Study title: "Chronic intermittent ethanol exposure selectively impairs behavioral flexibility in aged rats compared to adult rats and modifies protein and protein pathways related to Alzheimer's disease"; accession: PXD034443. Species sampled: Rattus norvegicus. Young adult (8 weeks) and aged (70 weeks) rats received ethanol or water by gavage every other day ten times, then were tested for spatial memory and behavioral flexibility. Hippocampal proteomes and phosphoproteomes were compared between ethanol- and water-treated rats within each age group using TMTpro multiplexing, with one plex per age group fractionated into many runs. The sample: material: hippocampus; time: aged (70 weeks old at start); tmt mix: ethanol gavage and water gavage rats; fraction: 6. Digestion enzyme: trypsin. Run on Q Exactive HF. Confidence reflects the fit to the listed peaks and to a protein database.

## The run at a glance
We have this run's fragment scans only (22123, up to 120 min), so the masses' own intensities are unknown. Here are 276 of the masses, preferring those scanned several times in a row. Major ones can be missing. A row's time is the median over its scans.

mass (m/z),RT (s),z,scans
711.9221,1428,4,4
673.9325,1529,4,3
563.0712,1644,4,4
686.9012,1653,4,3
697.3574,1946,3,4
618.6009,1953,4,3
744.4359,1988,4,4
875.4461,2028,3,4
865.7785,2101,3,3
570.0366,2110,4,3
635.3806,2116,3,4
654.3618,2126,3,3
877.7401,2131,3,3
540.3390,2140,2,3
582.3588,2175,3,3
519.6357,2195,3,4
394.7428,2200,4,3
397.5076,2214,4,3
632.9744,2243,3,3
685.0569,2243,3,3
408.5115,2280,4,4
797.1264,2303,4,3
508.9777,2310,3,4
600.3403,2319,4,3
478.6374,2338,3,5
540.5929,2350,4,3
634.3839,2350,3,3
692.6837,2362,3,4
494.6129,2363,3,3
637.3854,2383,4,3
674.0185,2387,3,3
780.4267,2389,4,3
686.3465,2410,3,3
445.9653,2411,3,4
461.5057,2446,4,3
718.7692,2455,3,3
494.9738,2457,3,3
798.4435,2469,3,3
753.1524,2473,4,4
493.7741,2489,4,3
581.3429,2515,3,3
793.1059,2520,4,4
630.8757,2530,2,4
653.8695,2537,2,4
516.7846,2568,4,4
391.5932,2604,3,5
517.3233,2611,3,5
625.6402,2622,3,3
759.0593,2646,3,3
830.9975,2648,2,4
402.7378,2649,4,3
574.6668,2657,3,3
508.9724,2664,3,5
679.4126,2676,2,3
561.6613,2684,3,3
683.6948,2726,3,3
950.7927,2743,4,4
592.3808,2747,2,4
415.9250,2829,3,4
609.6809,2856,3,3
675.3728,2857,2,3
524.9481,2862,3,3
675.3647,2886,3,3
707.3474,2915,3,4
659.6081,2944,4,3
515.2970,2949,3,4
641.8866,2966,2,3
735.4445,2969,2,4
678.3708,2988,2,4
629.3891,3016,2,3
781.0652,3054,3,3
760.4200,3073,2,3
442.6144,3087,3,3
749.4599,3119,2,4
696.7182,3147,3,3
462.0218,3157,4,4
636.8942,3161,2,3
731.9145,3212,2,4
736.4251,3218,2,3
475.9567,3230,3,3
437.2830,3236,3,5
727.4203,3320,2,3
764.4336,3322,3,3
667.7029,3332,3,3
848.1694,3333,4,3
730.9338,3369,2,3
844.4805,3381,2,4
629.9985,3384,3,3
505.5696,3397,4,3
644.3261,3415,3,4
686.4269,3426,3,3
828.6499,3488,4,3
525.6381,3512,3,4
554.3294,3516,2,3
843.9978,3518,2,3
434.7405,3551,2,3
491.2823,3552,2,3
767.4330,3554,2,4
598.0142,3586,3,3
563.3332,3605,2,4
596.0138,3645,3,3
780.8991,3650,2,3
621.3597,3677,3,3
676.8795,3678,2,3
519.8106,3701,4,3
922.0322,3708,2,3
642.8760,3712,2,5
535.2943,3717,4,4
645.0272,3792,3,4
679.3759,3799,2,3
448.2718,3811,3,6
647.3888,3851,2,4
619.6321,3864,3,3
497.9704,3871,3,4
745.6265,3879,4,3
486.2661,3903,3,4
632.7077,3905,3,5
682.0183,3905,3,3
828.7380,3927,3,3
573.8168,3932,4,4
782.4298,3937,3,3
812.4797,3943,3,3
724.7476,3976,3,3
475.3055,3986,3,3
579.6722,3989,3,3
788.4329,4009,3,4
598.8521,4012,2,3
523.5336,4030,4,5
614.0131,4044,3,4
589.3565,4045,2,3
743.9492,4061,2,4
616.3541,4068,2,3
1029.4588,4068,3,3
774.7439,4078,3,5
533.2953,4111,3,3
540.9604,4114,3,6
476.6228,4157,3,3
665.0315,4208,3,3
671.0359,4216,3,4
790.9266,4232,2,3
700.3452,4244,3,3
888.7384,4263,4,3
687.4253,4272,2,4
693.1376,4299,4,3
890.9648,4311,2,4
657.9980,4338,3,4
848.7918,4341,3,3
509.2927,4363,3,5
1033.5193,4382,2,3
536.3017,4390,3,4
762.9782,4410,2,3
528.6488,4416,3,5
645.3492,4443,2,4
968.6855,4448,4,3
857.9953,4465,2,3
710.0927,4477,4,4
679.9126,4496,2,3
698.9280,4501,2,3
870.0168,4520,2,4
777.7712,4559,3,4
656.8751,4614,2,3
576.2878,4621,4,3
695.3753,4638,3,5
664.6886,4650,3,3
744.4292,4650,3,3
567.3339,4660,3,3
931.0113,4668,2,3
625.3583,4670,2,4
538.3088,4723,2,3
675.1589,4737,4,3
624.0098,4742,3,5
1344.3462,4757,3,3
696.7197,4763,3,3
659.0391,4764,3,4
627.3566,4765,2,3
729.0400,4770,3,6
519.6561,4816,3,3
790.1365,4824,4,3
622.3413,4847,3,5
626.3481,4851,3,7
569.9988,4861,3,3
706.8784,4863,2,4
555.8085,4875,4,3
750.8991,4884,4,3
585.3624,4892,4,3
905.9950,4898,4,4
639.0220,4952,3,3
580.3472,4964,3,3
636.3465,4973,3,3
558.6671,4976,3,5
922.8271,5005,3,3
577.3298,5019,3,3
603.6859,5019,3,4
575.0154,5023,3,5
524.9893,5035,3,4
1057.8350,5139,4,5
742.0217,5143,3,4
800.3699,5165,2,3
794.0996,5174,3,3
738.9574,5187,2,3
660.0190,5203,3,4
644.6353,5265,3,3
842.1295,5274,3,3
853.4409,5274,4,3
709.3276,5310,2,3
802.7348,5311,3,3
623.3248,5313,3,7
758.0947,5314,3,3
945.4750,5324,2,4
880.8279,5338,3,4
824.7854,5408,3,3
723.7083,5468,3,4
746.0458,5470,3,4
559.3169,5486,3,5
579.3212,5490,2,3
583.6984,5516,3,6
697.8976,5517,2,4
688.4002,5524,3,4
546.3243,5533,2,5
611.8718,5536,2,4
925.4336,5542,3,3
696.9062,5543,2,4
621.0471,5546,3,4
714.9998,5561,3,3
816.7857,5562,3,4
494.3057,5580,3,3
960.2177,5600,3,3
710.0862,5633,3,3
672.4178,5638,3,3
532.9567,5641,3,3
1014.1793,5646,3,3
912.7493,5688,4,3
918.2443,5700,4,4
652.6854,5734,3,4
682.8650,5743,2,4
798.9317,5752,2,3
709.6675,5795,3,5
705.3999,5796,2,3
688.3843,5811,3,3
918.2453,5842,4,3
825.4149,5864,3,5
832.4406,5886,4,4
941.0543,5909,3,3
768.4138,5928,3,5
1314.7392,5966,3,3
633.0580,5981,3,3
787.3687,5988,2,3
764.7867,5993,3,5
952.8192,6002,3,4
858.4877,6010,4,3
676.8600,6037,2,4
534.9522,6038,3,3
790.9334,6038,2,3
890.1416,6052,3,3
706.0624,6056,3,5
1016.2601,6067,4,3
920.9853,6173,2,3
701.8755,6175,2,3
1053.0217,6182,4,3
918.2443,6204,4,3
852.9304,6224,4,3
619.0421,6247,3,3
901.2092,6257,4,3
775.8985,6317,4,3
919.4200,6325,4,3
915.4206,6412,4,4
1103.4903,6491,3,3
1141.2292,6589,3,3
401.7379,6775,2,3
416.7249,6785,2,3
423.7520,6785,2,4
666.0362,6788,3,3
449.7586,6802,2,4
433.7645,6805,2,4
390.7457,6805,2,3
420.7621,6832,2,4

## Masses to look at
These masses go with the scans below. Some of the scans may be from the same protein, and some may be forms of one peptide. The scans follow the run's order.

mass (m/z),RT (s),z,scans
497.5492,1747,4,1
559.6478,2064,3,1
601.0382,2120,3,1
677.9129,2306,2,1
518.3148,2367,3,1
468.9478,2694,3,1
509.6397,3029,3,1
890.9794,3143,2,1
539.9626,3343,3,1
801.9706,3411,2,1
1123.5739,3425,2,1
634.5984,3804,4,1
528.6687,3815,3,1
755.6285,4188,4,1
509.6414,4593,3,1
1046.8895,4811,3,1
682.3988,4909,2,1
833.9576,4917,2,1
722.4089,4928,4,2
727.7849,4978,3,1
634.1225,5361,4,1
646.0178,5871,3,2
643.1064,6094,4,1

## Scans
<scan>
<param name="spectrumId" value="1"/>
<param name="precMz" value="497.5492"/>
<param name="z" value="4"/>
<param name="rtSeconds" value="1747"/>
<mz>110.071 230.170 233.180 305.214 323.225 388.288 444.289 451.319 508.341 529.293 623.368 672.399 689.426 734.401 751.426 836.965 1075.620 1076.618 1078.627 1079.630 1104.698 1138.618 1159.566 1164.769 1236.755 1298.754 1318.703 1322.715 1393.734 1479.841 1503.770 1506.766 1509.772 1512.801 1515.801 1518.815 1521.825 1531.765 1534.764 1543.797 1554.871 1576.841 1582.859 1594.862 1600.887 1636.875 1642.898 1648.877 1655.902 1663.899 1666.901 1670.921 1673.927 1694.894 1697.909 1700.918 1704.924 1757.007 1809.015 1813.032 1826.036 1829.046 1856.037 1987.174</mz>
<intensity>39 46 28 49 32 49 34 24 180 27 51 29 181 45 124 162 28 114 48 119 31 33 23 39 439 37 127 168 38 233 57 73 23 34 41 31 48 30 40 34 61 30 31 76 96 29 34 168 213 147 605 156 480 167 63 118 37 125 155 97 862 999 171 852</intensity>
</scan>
Peak annotations:
precursor	1987.174
b5	1236.755
b7	1479.841
b3	689.426
y2	508.341
y4	751.426
y3	623.368
intact tag	305.214
y4-NH3	734.401
y6	1298.754
b4-NH3	1104.698
b3-NH3	672.399
y1	451.319
Candidate: [TMTpro]-RIDK[TMTpro]DQDGK[TMTpro]
ID confidence: high, 99%
Alternative assignments: -
Protein: Microtubule-actin cross-linking factor 1 (Macf1, D3ZHV2)

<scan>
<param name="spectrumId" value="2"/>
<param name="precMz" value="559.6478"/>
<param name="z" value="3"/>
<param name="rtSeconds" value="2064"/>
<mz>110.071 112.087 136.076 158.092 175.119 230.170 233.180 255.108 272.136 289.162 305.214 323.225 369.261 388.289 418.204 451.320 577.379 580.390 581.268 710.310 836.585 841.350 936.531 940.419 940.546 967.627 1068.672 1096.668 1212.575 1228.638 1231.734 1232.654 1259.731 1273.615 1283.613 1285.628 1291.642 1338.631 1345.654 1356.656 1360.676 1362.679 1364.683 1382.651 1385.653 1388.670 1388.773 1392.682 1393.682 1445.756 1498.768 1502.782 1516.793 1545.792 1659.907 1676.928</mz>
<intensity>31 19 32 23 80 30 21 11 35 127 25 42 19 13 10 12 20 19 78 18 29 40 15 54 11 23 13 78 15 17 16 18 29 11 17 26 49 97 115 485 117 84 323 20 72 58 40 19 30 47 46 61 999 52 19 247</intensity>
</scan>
Peak annotations:
precursor	1676.928
y2	289.162
y1	175.119
b4	1096.668
y4	581.268
y7	940.419
b6	1388.773
y6	841.350
y2-NH3	272.136
immonium Y	136.076
b2	836.585
b5	1259.731
intact tag	305.214
b3	967.627
y1-NH3	158.092
immonium R-NH3	112.087
b1++	369.261
y5	710.310
a5	1231.734
a4	1068.672
y3	418.204
Candidate: [TMTpro]-K[TMTpro]VMEYENR
ID confidence: high, 99%
Alternative assignments: -
Protein: Calcium uptake protein 1, mitochondrial (Micu1, Q6P6Q9)

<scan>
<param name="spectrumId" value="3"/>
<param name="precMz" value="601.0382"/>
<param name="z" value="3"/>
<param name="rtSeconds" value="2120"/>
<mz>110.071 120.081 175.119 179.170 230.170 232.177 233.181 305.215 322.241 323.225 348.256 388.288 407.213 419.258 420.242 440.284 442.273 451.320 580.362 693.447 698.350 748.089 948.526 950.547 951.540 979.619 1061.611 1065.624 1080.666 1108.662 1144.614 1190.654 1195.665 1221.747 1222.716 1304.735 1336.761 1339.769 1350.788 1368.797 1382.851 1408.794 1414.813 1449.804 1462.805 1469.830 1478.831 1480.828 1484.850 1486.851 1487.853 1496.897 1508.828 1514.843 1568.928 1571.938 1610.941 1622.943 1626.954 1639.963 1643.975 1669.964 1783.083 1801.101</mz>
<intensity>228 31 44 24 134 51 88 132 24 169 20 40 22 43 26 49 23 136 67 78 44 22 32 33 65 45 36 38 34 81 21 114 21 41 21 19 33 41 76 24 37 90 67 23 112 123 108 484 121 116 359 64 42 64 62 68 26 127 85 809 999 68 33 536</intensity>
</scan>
Peak annotations:
precursor	1801.101
y1	451.320
intact tag	305.215
b4	1108.662
y3	693.447
b6	1350.788
y2	580.362
b3	979.619
b1	419.258
b5	1221.747
y6	1382.851
a4	1080.666
y5	950.547
Candidate: [TMTpro]-NK[TMTpro]QELEK[TMTpro]
ID confidence: fairly high, 85%
Alternative assignments: -
Protein: Tripartite motif protein 16 (Predicted) (Trim16_predicted, A6HFC4)

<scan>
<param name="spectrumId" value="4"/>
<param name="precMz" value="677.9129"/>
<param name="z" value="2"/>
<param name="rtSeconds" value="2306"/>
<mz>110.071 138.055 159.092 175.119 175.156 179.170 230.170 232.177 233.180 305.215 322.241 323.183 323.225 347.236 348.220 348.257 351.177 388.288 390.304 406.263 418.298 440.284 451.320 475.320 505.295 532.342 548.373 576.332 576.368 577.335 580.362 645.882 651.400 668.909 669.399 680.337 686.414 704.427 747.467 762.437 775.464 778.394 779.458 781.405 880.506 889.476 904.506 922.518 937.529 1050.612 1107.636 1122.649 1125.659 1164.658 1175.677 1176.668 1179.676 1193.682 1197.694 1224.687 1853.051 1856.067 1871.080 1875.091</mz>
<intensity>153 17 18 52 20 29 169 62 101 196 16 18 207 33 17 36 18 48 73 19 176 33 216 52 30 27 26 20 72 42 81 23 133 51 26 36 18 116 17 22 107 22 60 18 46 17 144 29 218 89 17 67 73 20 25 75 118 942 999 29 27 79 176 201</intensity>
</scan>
Peak annotations:
y6	937.529
y1	451.320
intact tag	305.215
b1	418.298
b6	904.506
y3	651.400
b4	704.427
b5	775.464
y2	580.362
a1	390.304
b3	576.368
y4	779.458
b2	475.320
precursor-H2O++	668.909
y5	880.506
precursor-NH3++	669.399
a3	548.373
y4-NH3	762.437
b4-H2O	686.414
a5	747.467
Candidate: [TMTpro]-LGTQAEK[TMTpro]
ID confidence: high, 99%
Alternative assignments: -
Protein: Liprin-alpha-4 (Ppfia4, Q91Z80)

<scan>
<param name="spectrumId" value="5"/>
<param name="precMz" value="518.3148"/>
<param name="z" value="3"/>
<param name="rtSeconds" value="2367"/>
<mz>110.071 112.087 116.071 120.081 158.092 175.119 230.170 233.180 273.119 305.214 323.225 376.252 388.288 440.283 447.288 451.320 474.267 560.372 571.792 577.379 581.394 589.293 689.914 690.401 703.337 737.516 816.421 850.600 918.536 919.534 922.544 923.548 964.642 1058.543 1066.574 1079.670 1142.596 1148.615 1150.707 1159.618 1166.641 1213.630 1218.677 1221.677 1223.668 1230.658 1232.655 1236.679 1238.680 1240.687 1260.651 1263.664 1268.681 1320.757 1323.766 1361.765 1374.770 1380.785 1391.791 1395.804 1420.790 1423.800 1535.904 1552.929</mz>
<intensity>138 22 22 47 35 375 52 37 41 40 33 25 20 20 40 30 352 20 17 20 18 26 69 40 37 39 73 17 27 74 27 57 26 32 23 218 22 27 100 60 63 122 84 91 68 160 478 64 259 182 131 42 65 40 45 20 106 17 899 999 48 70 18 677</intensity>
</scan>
Peak annotations:
precursor	1552.929
y1	175.119
y4	474.267
b4	1079.670
b5	1150.707
y7	816.421
b7++	689.914
y2-NH3	273.119
intact tag	305.214
b1	737.516
y6	703.337
y1-NH3	158.092
b3	964.642
y5	589.293
immonium R-NH3	112.087
b2	850.600
Candidate: [TMTpro]-K[TMTpro]LNDALDR
ID confidence: high, 99%
Alternative assignments: -
Protein: Microtubule-actin cross-linking factor 1 (Macf1, D3ZHV2)

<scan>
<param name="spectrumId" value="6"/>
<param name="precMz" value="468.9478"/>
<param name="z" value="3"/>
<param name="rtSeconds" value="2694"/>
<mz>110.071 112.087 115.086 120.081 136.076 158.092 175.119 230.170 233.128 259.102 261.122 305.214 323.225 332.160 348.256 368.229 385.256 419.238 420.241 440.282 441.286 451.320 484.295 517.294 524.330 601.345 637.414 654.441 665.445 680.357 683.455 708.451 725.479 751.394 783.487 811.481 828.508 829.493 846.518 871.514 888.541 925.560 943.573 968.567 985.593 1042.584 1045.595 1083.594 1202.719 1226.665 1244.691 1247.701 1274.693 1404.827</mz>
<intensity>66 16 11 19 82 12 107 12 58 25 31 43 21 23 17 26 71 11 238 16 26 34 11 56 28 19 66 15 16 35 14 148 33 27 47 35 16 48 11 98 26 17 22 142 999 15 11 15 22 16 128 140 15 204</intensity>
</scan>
Peak annotations:
y8	985.593
b1	420.241
precursor	1404.827
y6-NH3	708.451
y8-NH3	968.567
y1	175.119
y7-NH3	871.514
immonium Y	136.076
y3	385.256
y5-NH3	637.414
internal-PY-CO	233.128
b2	517.294
intact tag	305.214
b3	680.357
y6	725.479
internal-PY	261.122
y4-NH3	524.330
b4	751.394
y7	888.541
y3-NH3	368.229
internal-PYA	332.160
internal-PYALR	601.345
immonium R-NH3	112.087
y5	654.441
y1-NH3	158.092
Candidate: [TMTpro]-DPYALRPLR
ID confidence: high, 99%
Alternative assignments: -
Protein: Phosphorylase b kinase gamma catalytic chain, skeletal muscle/heart isoform (Phkg1, P13286)

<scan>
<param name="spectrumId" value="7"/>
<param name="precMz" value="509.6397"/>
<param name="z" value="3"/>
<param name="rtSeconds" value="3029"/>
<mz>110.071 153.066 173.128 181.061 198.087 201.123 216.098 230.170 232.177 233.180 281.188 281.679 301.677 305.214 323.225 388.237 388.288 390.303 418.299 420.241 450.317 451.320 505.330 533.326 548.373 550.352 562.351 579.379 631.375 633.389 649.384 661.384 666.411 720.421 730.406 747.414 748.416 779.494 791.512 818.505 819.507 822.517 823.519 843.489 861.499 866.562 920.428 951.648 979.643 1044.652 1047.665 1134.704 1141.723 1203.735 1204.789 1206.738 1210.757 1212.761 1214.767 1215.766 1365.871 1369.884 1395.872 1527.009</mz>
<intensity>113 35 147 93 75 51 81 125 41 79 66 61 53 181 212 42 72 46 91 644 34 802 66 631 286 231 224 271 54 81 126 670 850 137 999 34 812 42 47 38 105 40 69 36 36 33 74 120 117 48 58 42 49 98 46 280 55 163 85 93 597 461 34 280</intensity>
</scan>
Peak annotations:
b4-H2O	730.406
y3	666.411
b4	748.416
y1	451.320
b3	661.384
b1	420.241
b2	533.326
y2	579.379
y2-NH3	562.351
intact tag	305.214
internal-SI-CO	173.128
a4	720.421
y3-NH3	649.384
a3	633.389
internal-QS	216.098
internal-QS-H2O	198.087
a2	505.330
y2-NH3++	281.679
internal-SI	201.123
y4	779.494
b5-H2O	843.489
b5	861.499
Candidate: [TMTpro]-DLQSISQK[TMTpro]
ID confidence: high, 99%
Alternative assignments: -
Protein: Microtubule-actin cross-linking factor 1 (Macf1, D3ZHV2)

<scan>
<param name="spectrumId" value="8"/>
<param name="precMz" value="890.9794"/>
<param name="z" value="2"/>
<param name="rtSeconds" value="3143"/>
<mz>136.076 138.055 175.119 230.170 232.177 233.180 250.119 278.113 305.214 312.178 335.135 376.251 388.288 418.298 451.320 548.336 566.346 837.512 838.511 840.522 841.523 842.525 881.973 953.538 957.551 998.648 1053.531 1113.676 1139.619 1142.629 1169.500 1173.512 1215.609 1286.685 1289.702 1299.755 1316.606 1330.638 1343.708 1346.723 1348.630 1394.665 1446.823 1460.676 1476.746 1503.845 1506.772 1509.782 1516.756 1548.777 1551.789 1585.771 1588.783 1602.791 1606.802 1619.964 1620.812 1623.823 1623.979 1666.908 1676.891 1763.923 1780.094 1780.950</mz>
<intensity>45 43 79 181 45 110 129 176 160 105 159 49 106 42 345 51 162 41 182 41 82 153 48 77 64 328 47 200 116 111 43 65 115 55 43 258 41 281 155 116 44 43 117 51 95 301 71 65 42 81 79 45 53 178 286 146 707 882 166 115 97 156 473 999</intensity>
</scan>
Peak annotations:
precursor	1780.950
y1	451.320
y3	998.648
y7	1503.845
b8	1330.638
y5	1299.755
y4	1113.676
b2	278.113
y2	566.346
intact tag	305.214
b3	335.135
a2	250.119
y6	1446.823
y8	1666.908
b7	1215.609
y2-H2O	548.336
precursor-H2O++	881.973
immonium Y	136.076
Candidate: NYGFWDK[TMTpro]DK[TMTpro]
ID confidence: high, 99%
Alternative assignments: -
Protein: Hyaluronan and proteoglycan link protein 1 (Hapln1, P03994)

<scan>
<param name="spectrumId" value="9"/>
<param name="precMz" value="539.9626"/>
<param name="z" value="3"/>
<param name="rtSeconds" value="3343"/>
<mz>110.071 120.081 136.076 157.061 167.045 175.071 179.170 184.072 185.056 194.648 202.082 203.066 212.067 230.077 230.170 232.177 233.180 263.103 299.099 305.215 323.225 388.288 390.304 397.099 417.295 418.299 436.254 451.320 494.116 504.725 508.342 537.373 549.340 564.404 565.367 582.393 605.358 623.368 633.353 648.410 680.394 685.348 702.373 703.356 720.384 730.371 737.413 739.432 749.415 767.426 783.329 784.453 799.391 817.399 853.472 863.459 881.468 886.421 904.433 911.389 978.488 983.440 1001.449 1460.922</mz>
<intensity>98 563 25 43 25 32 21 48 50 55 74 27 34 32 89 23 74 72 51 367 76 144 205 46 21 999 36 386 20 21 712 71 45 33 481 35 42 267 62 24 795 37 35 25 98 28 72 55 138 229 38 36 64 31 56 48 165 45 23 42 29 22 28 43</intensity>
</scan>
Peak annotations:
b1	418.299
b3	680.394
y2	508.342
immonium F	120.081
b2	565.367
y1	451.320
intact tag	305.215
y3	623.368
b4	767.426
a1	390.304
b5	881.468
b4-H2O	749.415
y4-NH3	720.384
internal-SN	202.082
internal-FD	263.103
y4	737.413
a2	537.373
a5	853.472
a4	739.432
internal-DS-H2O	185.056
internal-SN-H2O	184.072
b5-H2O	863.459
y3-H2O	605.358
internal-DS-CO	175.071
internal-ND	230.077
b6-NH3	978.488
internal-DS	203.066
Candidate: [TMTpro]-LFDSNNDGK[TMTpro]
ID confidence: high, 99%
Alternative assignments: -
Protein: Calbindin (Calb1, P07171)

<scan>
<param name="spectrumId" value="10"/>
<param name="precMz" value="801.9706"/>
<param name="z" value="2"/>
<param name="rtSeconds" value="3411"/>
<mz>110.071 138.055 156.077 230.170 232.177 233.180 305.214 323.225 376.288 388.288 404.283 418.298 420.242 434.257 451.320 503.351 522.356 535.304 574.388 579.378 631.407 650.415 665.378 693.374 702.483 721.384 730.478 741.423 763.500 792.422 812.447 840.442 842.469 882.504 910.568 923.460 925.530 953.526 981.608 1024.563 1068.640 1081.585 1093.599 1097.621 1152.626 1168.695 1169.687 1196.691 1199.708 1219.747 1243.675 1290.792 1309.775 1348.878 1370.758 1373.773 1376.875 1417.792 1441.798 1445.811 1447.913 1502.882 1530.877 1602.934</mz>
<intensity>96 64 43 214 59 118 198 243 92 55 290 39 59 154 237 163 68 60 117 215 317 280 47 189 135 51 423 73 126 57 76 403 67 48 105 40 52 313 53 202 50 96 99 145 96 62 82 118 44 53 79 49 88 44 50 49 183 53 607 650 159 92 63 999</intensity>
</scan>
Peak annotations:
precursor	1602.934
b5	840.442
b6	953.526
y4	650.415
y1	451.320
y3	579.378
b7	1024.563
intact tag	305.214
b4	693.374
b1	434.257
y5	763.500
y6	910.568
b9	1152.626
b8	1081.585
y9	1169.687
a5	812.447
y2	522.356
b2	535.304
y7	981.608
a6	925.530
y8	1068.640
a4	665.378
Candidate: [TMTpro]-ETSAFIAGAK[TMTpro]
ID confidence: high, 99%
Alternative assignments: -
Protein: Activating signal cointegrator 1 complex subunit 3 (Ascc3, F1LPQ2)

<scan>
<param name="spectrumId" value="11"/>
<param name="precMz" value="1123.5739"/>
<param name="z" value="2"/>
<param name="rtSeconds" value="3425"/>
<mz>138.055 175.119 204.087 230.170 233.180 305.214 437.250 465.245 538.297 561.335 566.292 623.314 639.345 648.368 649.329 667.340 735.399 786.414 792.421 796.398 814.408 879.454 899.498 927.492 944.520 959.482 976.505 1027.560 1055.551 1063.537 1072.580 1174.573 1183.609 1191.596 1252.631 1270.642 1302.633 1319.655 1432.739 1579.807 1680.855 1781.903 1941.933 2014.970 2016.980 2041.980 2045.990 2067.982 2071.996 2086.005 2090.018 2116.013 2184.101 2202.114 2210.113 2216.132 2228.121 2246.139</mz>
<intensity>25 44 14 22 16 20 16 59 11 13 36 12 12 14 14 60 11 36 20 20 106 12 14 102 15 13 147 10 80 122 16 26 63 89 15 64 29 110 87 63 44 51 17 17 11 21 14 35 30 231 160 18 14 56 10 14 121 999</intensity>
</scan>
Peak annotations:
precursor	2246.139
y10	976.505
y11	1063.537
y13	1319.655
b4	814.408
b5	927.492
y12	1191.596
y14	1432.739
b6	1055.551
b8	1270.642
y15	1579.807
b7	1183.609
b3	667.340
b1	465.245
y17	1781.903
y1	175.119
y16	1680.855
a4	786.414
b2	566.292
y13-NH3	1302.633
y12-NH3	1174.573
intact tag	305.214
b4-H2O	796.398
y8	792.421
b16-NH3	1941.933
a1	437.250
b8-H2O	1252.631
a5	899.498
b3-H2O	649.329
y6	648.368
y10-NH3	959.482
y5	561.335
a3	639.345
y9	879.454
a2	538.297
y7	735.399
a6	1027.560
Candidate: [TMTpro]-C[Carbamidomethyl]TTFLQQSPSGSSATTLR
ID confidence: high, 99%
Alternative assignments: -
Protein: Microtubule-actin cross-linking factor 1 (Macf1, D3ZHV2)

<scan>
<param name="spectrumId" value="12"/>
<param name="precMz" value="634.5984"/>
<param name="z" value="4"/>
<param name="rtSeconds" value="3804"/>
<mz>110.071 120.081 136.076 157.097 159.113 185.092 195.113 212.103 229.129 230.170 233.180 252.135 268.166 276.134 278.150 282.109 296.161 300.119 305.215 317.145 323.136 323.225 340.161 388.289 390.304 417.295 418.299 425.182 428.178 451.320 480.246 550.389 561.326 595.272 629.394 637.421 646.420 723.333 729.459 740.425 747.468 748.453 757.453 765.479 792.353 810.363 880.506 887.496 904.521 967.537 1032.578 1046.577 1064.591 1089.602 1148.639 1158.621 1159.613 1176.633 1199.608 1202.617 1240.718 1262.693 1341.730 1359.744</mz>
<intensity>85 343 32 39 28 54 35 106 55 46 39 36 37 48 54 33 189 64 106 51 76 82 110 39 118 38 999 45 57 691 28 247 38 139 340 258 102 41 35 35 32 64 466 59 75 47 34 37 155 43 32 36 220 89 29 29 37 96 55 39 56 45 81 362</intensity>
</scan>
Peak annotations:
b1	418.299
y1	451.320
b4	757.453
y10	1359.744
immonium F	120.081
b3	629.394
y3	637.421
y2	550.389
y7	1064.591
internal-PPT	296.161
b5	904.521
internal-PPTPSD	595.272
a1	390.304
internal-PNQ	340.161
intact tag	305.215
internal-PN	212.103
b8	1176.633
b7	1089.602
y10-H2O	1341.730
internal-PSD	300.119
y4-NH3	748.453
y4	765.479
internal-PSDQ	428.178
internal-SP	185.092
internal-PPT-H2O	278.150
internal-QF	276.134
y9	1262.693
y6	967.537
internal-SP-CO	157.097
b5-NH3	887.496
b8-NH3	1159.613
y7-H2O	1046.577
internal-PP	195.113
b4-NH3	740.425
a4	729.459
y5	880.506
internal-PSD-H2O	282.109
y4-H2O	747.468
b6	1032.578
a8	1148.639
b8-H2O	1158.621
internal-PPTPS	480.246
Candidate: [TMTpro]-IPNQFQGSPPTPSDQSVK[TMTpro]
ID confidence: high, 99%
Alternative assignments: -
Protein: Heme-binding protein 1 (Hebp1, A0A9K3Y6Z3)

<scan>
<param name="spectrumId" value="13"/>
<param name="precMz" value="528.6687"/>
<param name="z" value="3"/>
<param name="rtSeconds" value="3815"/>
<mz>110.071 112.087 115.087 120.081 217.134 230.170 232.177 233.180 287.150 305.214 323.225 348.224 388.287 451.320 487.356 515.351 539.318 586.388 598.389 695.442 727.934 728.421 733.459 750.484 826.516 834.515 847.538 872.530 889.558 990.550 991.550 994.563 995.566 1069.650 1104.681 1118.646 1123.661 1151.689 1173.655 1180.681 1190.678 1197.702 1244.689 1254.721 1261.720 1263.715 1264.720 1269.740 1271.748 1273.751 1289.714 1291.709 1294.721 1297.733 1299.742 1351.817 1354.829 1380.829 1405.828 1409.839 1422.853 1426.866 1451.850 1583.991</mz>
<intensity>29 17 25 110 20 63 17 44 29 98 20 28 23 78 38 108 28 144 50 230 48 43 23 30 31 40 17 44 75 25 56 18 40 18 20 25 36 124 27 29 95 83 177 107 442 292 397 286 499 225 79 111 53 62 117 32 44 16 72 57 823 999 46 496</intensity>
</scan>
Peak annotations:
precursor	1583.991
y3	695.442
b3	586.388
immonium F	120.081
b2	515.351
intact tag	305.214
y1	451.320
b5	889.558
y2	598.389
b5-NH3	872.530
y4-NH3	834.515
a2	487.356
y3++	348.224
b4	733.459
y6	1069.650
immonium R-NH3	112.087
Candidate: [TMTpro]-PIAFRPFK[TMTpro]
ID confidence: fairly high, 90%
Alternative assignments: -
Protein: Adenylate cyclase type 9 (Adcy9, M0R5U4)

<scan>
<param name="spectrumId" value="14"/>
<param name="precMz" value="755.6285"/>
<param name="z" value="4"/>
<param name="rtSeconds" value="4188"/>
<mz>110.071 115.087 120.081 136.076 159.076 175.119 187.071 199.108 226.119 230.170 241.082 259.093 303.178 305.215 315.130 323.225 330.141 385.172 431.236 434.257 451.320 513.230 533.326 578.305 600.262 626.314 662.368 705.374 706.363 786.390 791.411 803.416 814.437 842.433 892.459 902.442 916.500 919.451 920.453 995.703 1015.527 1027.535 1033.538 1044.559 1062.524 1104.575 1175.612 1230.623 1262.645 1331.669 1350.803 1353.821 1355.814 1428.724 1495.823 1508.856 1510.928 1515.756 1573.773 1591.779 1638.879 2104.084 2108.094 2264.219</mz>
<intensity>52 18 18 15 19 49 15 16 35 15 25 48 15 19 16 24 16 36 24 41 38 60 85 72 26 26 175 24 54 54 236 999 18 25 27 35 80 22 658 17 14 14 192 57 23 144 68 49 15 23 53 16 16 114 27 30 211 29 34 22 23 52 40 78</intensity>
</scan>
Peak annotations:
y6	803.416
b5	920.453
b4	791.411
b6	1033.538
b3	662.368
b7	1104.575
y12	1428.724
b2	533.326
y7	916.500
y4	578.305
b8	1175.612
internal-PTGEQ	513.230
y8	1044.559
y5	706.363
y6-NH3	786.390
y1	175.119
y10	1230.623
internal-EE	259.093
b1	434.257
internal-PTGE	385.172
internal-PQ	226.119
b5-H2O	902.442
b13-H2O	1573.773
y13	1515.756
a5	892.459
internal-PTGEQI	626.314
internal-EE-H2O	241.082
y3	431.236
y11	1331.669
b13	1591.779
intact tag	305.215
internal-AS	159.076
immonium F	120.081
internal-PT	199.108
internal-SGGQ	330.141
internal-GEQ	315.130
internal-GE	187.071
y2	303.178
b9	1262.645
y8-NH3	1027.535
b6-H2O	1015.527
Candidate: [TMTpro]-EVEEELAASGGQSPTGEQIPQFQQR
ID confidence: high, 99%
Alternative assignments: -
Protein: Microtubule-actin cross-linking factor 1 (Macf1, D3ZHV2)

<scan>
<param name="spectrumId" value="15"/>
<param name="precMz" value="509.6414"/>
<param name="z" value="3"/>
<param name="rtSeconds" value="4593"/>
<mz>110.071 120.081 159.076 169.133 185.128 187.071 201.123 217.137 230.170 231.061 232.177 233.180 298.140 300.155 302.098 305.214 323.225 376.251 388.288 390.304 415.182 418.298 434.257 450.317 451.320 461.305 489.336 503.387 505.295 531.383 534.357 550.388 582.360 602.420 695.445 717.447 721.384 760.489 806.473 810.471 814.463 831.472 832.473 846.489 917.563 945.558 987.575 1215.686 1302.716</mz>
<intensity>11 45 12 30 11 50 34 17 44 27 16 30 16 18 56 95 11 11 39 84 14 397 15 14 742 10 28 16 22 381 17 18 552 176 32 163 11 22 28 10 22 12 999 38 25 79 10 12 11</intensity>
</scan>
Peak annotations:
b5	832.473
y1	451.320
y2	582.360
b1	418.298
b2	531.383
b3	602.420
b4	717.447
intact tag	305.214
a1	390.304
b6	945.558
internal-ADD	302.098
internal-AD	187.071
y3	695.445
internal-DD	231.061
a6	917.563
b5-H2O	814.463
internal-IAD	300.155
a2	503.387
internal-IADD	415.182
internal-AD-CO	159.076
internal-IA	185.128
y4	810.471
Candidate: [TMTpro]-IIADDLMK[TMTpro]
ID confidence: high, 99%
Alternative assignments: -
Protein: Adenylate cyclase type 9 (Adcy9, M0R5U4)

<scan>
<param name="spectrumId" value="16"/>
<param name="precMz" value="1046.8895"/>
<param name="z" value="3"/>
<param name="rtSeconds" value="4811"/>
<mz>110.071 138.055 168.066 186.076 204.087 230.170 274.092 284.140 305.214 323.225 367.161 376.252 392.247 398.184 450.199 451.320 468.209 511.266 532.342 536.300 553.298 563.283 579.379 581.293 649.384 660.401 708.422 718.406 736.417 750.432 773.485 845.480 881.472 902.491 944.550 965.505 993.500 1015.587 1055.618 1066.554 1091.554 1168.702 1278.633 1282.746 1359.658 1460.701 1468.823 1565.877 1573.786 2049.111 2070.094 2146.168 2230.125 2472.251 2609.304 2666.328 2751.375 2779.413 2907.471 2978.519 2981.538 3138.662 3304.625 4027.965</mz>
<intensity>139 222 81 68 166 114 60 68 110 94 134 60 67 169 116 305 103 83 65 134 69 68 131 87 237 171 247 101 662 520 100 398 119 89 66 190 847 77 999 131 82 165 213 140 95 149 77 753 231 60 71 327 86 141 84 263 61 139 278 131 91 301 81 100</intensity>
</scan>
Peak annotations:
y6	1055.618
b7	993.500
y10	1565.877
b5	736.417
y4	845.480
y16	2146.168
y1	451.320
precursor	3138.662
y3	708.422
b4	649.384
b13	1573.786
a7	965.505
internal-PWN	398.184
y7	1168.702
b12	1460.701
y19-H2O	2472.251
y8	1282.746
immonium H	110.071
b3	536.300
internal-PPGD	367.161
y2	579.379
intact tag	305.214
internal-PPGDT	468.209
b5-H2O	718.406
b11	1359.658
internal-PPGDTL	581.293
internal-LPWN	511.266
y9	1468.823
internal-PW	284.140
b1	392.247
y15	2049.111
Candidate: [TMTpro]-SGSLSPC[Carbamidomethyl]PPGDTLPWNLPLHEQK[TMTpro]
ID confidence: high, 99%
Alternative assignments: -
Protein: Microtubule-actin cross-linking factor 1 (Macf1, D3ZHV2)

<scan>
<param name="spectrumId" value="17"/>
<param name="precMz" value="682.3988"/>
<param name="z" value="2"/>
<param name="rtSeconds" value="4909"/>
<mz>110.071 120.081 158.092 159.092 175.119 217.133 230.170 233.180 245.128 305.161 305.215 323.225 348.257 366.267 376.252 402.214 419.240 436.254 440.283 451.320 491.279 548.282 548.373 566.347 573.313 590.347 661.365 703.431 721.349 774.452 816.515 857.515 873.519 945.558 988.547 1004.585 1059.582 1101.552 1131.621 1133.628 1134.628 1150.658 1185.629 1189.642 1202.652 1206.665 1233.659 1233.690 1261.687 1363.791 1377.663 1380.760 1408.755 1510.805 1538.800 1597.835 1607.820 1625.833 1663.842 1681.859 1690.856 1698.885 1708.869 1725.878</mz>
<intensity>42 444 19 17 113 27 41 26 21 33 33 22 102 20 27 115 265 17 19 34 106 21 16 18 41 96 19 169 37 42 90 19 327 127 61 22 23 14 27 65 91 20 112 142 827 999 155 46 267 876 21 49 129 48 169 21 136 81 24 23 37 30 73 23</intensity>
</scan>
Peak annotations:
precursor	1363.791
immonium F	120.081
y7	873.519
y3	419.240
b4	703.431
b6	945.558
y3-NH3	402.214
y1	175.119
b2	491.279
a1	348.257
b3	590.347
b5	816.515
y8	988.547
y6	774.452
y2-NH3	305.161
intact tag	305.215
b1	376.252
y4	548.282
y5	661.365
y1-NH3	158.092
Candidate: [TMTpro]-ADVLLEPFR
ID confidence: high, 99%
Alternative assignments: -
Protein: Alpha-methylacyl-CoA racemase (Amacr, P70473)

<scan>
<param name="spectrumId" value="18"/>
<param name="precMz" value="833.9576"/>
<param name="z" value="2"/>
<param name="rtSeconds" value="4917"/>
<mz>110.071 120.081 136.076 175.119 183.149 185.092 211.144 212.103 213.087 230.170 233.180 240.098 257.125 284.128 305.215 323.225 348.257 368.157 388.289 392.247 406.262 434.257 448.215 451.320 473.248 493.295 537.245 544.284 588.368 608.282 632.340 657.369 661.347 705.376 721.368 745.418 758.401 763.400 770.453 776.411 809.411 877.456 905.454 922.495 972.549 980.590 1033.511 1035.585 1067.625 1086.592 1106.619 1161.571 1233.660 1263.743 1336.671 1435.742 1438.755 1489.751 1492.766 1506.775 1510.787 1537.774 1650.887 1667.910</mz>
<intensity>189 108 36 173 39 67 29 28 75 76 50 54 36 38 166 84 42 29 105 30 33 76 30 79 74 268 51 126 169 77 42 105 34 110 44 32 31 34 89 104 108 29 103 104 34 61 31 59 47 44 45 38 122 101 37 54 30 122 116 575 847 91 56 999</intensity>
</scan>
Peak annotations:
y1	175.119
intact tag	305.215
y11	1233.660
b4	809.411
immonium F	120.081
b5	922.495
b1	434.257
b6	1035.585
b7	1106.619
y10	1086.592
y6	632.340
y9	972.549
a1	406.262
y7	745.418
y4	448.215
Candidate: [TMTpro]-EFNNLLALGTDR
ID confidence: high, 99%
Alternative assignments: -
Protein: Liprin-alpha-4 (Ppfia4, Q91Z80)

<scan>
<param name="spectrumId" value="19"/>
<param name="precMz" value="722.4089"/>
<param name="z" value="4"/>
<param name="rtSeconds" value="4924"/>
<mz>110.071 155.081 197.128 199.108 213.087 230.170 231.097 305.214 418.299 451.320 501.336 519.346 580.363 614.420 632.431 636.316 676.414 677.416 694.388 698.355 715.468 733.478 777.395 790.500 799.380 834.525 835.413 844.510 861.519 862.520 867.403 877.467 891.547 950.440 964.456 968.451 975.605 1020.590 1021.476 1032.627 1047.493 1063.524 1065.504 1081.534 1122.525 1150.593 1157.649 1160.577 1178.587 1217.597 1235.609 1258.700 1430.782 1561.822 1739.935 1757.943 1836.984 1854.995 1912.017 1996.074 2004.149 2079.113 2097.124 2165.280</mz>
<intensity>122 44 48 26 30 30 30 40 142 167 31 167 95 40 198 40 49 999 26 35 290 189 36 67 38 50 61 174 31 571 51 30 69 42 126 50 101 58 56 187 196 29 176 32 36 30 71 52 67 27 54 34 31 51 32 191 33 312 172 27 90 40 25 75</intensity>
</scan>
Peak annotations:
y3	677.416
b5	862.520
y14	1854.995
b4-H2O	715.468
b3	632.431
y13	1757.943
b4	733.478
b7	1032.627
b5-H2O	844.510
y15	1912.017
y1	451.320
b2	519.346
b1	418.299
immonium H	110.071
b6	975.605
y2	580.363
y7	1157.649
y5	891.547
y4	790.500
y6	1020.590
y11	1561.822
a5	834.525
internal-PV	197.128
internal-GP	155.081
b3-H2O	614.420
intact tag	305.214
b17-H2O	2079.113
y8	1258.700
y14-H2O	1836.984
y13-H2O	1739.935
y10	1430.782
b2-H2O	501.336
internal-TE	231.097
internal-TE-H2O	213.087
b16	1996.074
b17	2097.124
Candidate: [TMTpro]-ITLTEIGPPVMTATHETIPEK[TMTpro]
ID confidence: high, 99%
Alternative assignments: -
Protein: Reticulon-1 (Rtn1, Q64548)

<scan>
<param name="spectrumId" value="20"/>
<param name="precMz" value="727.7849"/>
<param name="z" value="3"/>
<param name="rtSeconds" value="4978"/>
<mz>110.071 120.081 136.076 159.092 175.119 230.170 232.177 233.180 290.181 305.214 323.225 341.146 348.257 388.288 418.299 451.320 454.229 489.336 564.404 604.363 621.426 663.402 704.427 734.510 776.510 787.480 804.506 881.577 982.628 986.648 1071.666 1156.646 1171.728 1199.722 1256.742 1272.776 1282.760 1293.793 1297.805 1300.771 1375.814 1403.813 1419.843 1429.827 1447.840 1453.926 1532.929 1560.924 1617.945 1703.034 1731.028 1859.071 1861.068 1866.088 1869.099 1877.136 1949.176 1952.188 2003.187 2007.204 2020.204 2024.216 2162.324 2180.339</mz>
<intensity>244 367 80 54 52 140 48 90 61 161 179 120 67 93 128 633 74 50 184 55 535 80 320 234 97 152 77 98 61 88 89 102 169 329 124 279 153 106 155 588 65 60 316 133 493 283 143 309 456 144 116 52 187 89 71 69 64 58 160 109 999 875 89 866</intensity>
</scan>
Peak annotations:
y1	451.320
b9	1300.771
y3	621.426
b10	1447.840
b12	1617.945
immonium F	120.081
b8	1199.722
a10	1419.843
b11	1560.924
a9	1272.776
y4	734.510
y2	564.404
a8	1171.728
intact tag	305.214
b9-H2O	1282.760
y12++	787.480
a13	1703.034
a11	1532.929
b10-H2O	1429.827
b13	1731.028
y5	881.577
a4	776.510
b7	1071.666
b4	804.506
y6	982.628
Candidate: [TMTpro]-FRPVPLGQTFLGIK[TMTpro]
ID confidence: high, 99%
Alternative assignments: -
Protein: Activating signal cointegrator 1 complex subunit 3 (Ascc3, F1LPQ2)

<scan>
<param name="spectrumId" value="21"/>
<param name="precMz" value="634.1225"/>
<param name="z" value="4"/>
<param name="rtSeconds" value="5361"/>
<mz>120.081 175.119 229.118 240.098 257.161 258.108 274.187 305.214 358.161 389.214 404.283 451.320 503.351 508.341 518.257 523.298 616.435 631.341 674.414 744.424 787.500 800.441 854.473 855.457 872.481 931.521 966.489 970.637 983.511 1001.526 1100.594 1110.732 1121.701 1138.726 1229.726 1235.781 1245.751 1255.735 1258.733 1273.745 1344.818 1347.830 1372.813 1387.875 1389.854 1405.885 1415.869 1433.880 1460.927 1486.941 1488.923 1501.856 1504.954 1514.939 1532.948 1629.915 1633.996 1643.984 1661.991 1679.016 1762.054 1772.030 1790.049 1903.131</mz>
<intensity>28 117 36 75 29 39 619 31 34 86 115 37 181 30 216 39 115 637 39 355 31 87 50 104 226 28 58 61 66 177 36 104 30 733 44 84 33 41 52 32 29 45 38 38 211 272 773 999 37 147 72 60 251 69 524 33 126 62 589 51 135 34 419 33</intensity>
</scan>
Peak annotations:
b11	1433.880
b11-H2O	1415.869
b8	1138.726
y5	631.341
y2	274.187
b13	1661.991
b12	1532.948
b14	1790.049
y6	744.424
a11	1405.885
a12	1504.954
y7	872.481
y4	518.257
b2	503.351
y8	1001.526
a14	1762.054
a13	1633.996
y1	175.119
b3	616.435
b1	404.283
a8	1110.732
y7-NH3	855.457
y3	389.214
b9	1235.781
internal-EQ-H2O	240.098
b12-H2O	1514.939
y8-H2O	983.511
b13-H2O	1643.984
b6	970.637
y7-H2O	854.473
internal-PTRPA	523.298
internal-EQ	258.108
internal-VE	229.118
y9	1100.594
b14-H2O	1772.030
internal-LED	358.161
b15	1903.131
intact tag	305.214
b8-NH3	1121.701
y2-NH3	257.161
Candidate: [TMTpro]-VVLPTRPAPPTVEQILEDVR
ID confidence: high, 99%
Alternative assignments: -
Protein: UPF0449 protein C19orf25 homolog (Q6AY72)

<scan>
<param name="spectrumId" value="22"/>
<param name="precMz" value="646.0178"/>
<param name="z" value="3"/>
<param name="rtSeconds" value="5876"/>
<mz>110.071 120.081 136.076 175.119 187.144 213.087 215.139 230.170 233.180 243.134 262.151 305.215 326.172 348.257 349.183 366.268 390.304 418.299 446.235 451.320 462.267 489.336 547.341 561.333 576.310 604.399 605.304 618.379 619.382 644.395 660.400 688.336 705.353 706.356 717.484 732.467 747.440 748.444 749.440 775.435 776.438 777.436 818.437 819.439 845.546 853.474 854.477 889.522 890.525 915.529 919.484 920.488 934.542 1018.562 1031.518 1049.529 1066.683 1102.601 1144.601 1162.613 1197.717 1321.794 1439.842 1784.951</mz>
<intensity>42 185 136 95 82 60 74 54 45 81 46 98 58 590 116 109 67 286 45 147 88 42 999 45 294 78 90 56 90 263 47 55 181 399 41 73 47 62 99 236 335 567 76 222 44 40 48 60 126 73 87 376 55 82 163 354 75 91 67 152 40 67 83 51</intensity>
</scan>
Peak annotations:
b2	547.341
y5	576.310
b1	418.299
b3	644.395
b4	775.435
y6	705.353
y3	349.183
intact tag	305.215
y1	175.119
y4	462.267
y8	919.484
y7	818.437
a1	390.304
a4	747.440
y2	262.151
Candidate: [TMTpro]-IEPMLETLENLSSR
ID confidence: high, 99%
Alternative assignments: -
Protein: Microtubule-actin cross-linking factor 1 (Macf1, D3ZHV2)

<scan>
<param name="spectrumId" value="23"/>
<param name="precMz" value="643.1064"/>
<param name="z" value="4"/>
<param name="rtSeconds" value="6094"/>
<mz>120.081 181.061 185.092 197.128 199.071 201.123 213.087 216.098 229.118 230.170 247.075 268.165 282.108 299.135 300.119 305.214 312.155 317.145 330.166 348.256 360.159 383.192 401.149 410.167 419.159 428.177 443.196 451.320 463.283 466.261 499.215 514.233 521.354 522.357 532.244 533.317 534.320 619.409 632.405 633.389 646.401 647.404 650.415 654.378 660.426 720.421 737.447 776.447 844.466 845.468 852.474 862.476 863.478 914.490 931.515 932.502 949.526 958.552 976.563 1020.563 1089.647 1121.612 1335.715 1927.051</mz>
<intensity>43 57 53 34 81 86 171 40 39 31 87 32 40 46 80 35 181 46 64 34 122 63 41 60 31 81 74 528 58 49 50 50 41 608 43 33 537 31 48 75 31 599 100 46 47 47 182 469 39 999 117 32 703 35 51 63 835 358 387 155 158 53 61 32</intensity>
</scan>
Peak annotations:
b6-H2O	845.468
y6	949.526
b6	863.478
y2	522.357
b4	647.404
b3	534.320
y1	451.320
b5	776.447
b7	976.563
b7-H2O	958.552
y4	737.447
internal-LES-H2O	312.155
internal-PD	213.087
b8	1089.647
y7	1020.563
internal-IMD	360.159
y5	852.474
y3	650.415
internal-MD	247.075
internal-SL	201.123
internal-PDSQ	428.177
internal-PDS	300.119
y3-NH3	633.389
internal-LES	330.166
y6-NH3	932.502
b10	1335.715
b2	463.283
y8	1121.612
internal-PD-CO	185.092
y6-H2O	931.515
internal-PDSQA	499.215
y6-H2O++	466.261
y3-H2O	632.405
y4-NH3	720.421
internal-SQ	216.098
internal-PDS-H2O	282.108
internal-DI	229.118
intact tag	305.214
a4	619.409
Candidate: [TMTpro]-GTALESLIMDITAPDSQAK[TMTpro]
ID confidence: high, 99%
Alternative assignments: -
Protein: Microtubule-actin cross-linking factor 1 (Macf1, D3ZHV2)

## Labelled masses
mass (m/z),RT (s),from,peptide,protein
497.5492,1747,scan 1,[TMTpro]-RIDK[TMTpro]DQDGK[TMTpro],Macf1
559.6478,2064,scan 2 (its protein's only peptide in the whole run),[TMTpro]-K[TMTpro]VMEYENR,Micu1 (rests on one peptide)
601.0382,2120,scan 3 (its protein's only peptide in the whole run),[TMTpro]-NK[TMTpro]QELEK[TMTpro],Tripartite motif protein 16 (Predicted) (A6HFC4) (rests on one peptide)
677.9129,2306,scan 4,[TMTpro]-LGTQAEK[TMTpro],Ppfia4
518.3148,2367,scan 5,[TMTpro]-K[TMTpro]LNDALDR,Macf1
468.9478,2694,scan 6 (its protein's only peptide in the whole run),[TMTpro]-DPYALRPLR,Phkg1 (rests on one peptide)
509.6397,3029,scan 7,[TMTpro]-DLQSISQK[TMTpro],Macf1
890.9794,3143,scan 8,NYGFWDK[TMTpro]DK[TMTpro],Hapln1
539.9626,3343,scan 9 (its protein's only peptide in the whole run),[TMTpro]-LFDSNNDGK[TMTpro],Calb1 (rests on one peptide)
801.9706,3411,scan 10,[TMTpro]-ETSAFIAGAK[TMTpro],Ascc3
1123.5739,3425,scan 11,[TMTpro]-C[Carbamidomethyl]TTFLQQSPSGSSATTLR,Macf1
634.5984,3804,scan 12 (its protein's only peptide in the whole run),[TMTpro]-IPNQFQGSPPTPSDQSVK[TMTpro],Hebp1 (rests on one peptide)
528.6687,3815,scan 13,[TMTpro]-PIAFRPFK[TMTpro],Adcy9
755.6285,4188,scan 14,[TMTpro]-EVEEELAASGGQSPTGEQIPQFQQR,Macf1
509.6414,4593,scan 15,[TMTpro]-IIADDLMK[TMTpro],Adcy9
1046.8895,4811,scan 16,[TMTpro]-SGSLSPC[Carbamidomethyl]PPGDTLPWNLPLHEQK[TMTpro],Macf1
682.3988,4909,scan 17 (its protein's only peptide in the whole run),[TMTpro]-ADVLLEPFR,Amacr (rests on one peptide)
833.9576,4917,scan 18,[TMTpro]-EFNNLLALGTDR,Ppfia4
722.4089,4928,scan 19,[TMTpro]-ITLTEIGPPVMTATHETIPEK[TMTpro],Rtn1
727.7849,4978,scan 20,[TMTpro]-FRPVPLGQTFLGIK[TMTpro],Ascc3
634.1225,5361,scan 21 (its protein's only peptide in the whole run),[TMTpro]-VVLPTRPAPPTVEQILEDVR,UPF0449 protein C19orf25 homolog (Q6AY72) (rests on one peptide)
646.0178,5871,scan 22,[TMTpro]-IEPMLETLENLSSR,Macf1
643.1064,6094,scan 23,[TMTpro]-GTALESLIMDITAPDSQAK[TMTpro],Macf1

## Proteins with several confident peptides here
- Scans 1, 5, 7, 11, 14, 16, 22 and 23: 8 peptides of Microtubule-actin cross-linking factor 1 (Macf1, D3ZHV2). These scans cover residues 31-53, 1115-1132, 2323-2341, 2594-2601, 3622-3646, 3942-3955, 5051-5058 and 5094-5102 of its 5430 residues.
- Scans 4 and 18: 2 peptides of Liprin-alpha-4 (Ppfia4, Q91Z80). These scans cover residues 658-664 and 953-964 of its 1043 residues.
- Scans 10 and 20: 2 peptides of Activating signal cointegrator 1 complex subunit 3 (Ascc3, F1LPQ2). These scans cover residues 415-424 and 677-690 of its 2197 residues.
- Scans 13 and 15: 2 peptides of Adenylate cyclase type 9 (Adcy9, M0R5U4). These scans cover residues 341-348 and 379-386 of its 1373 residues.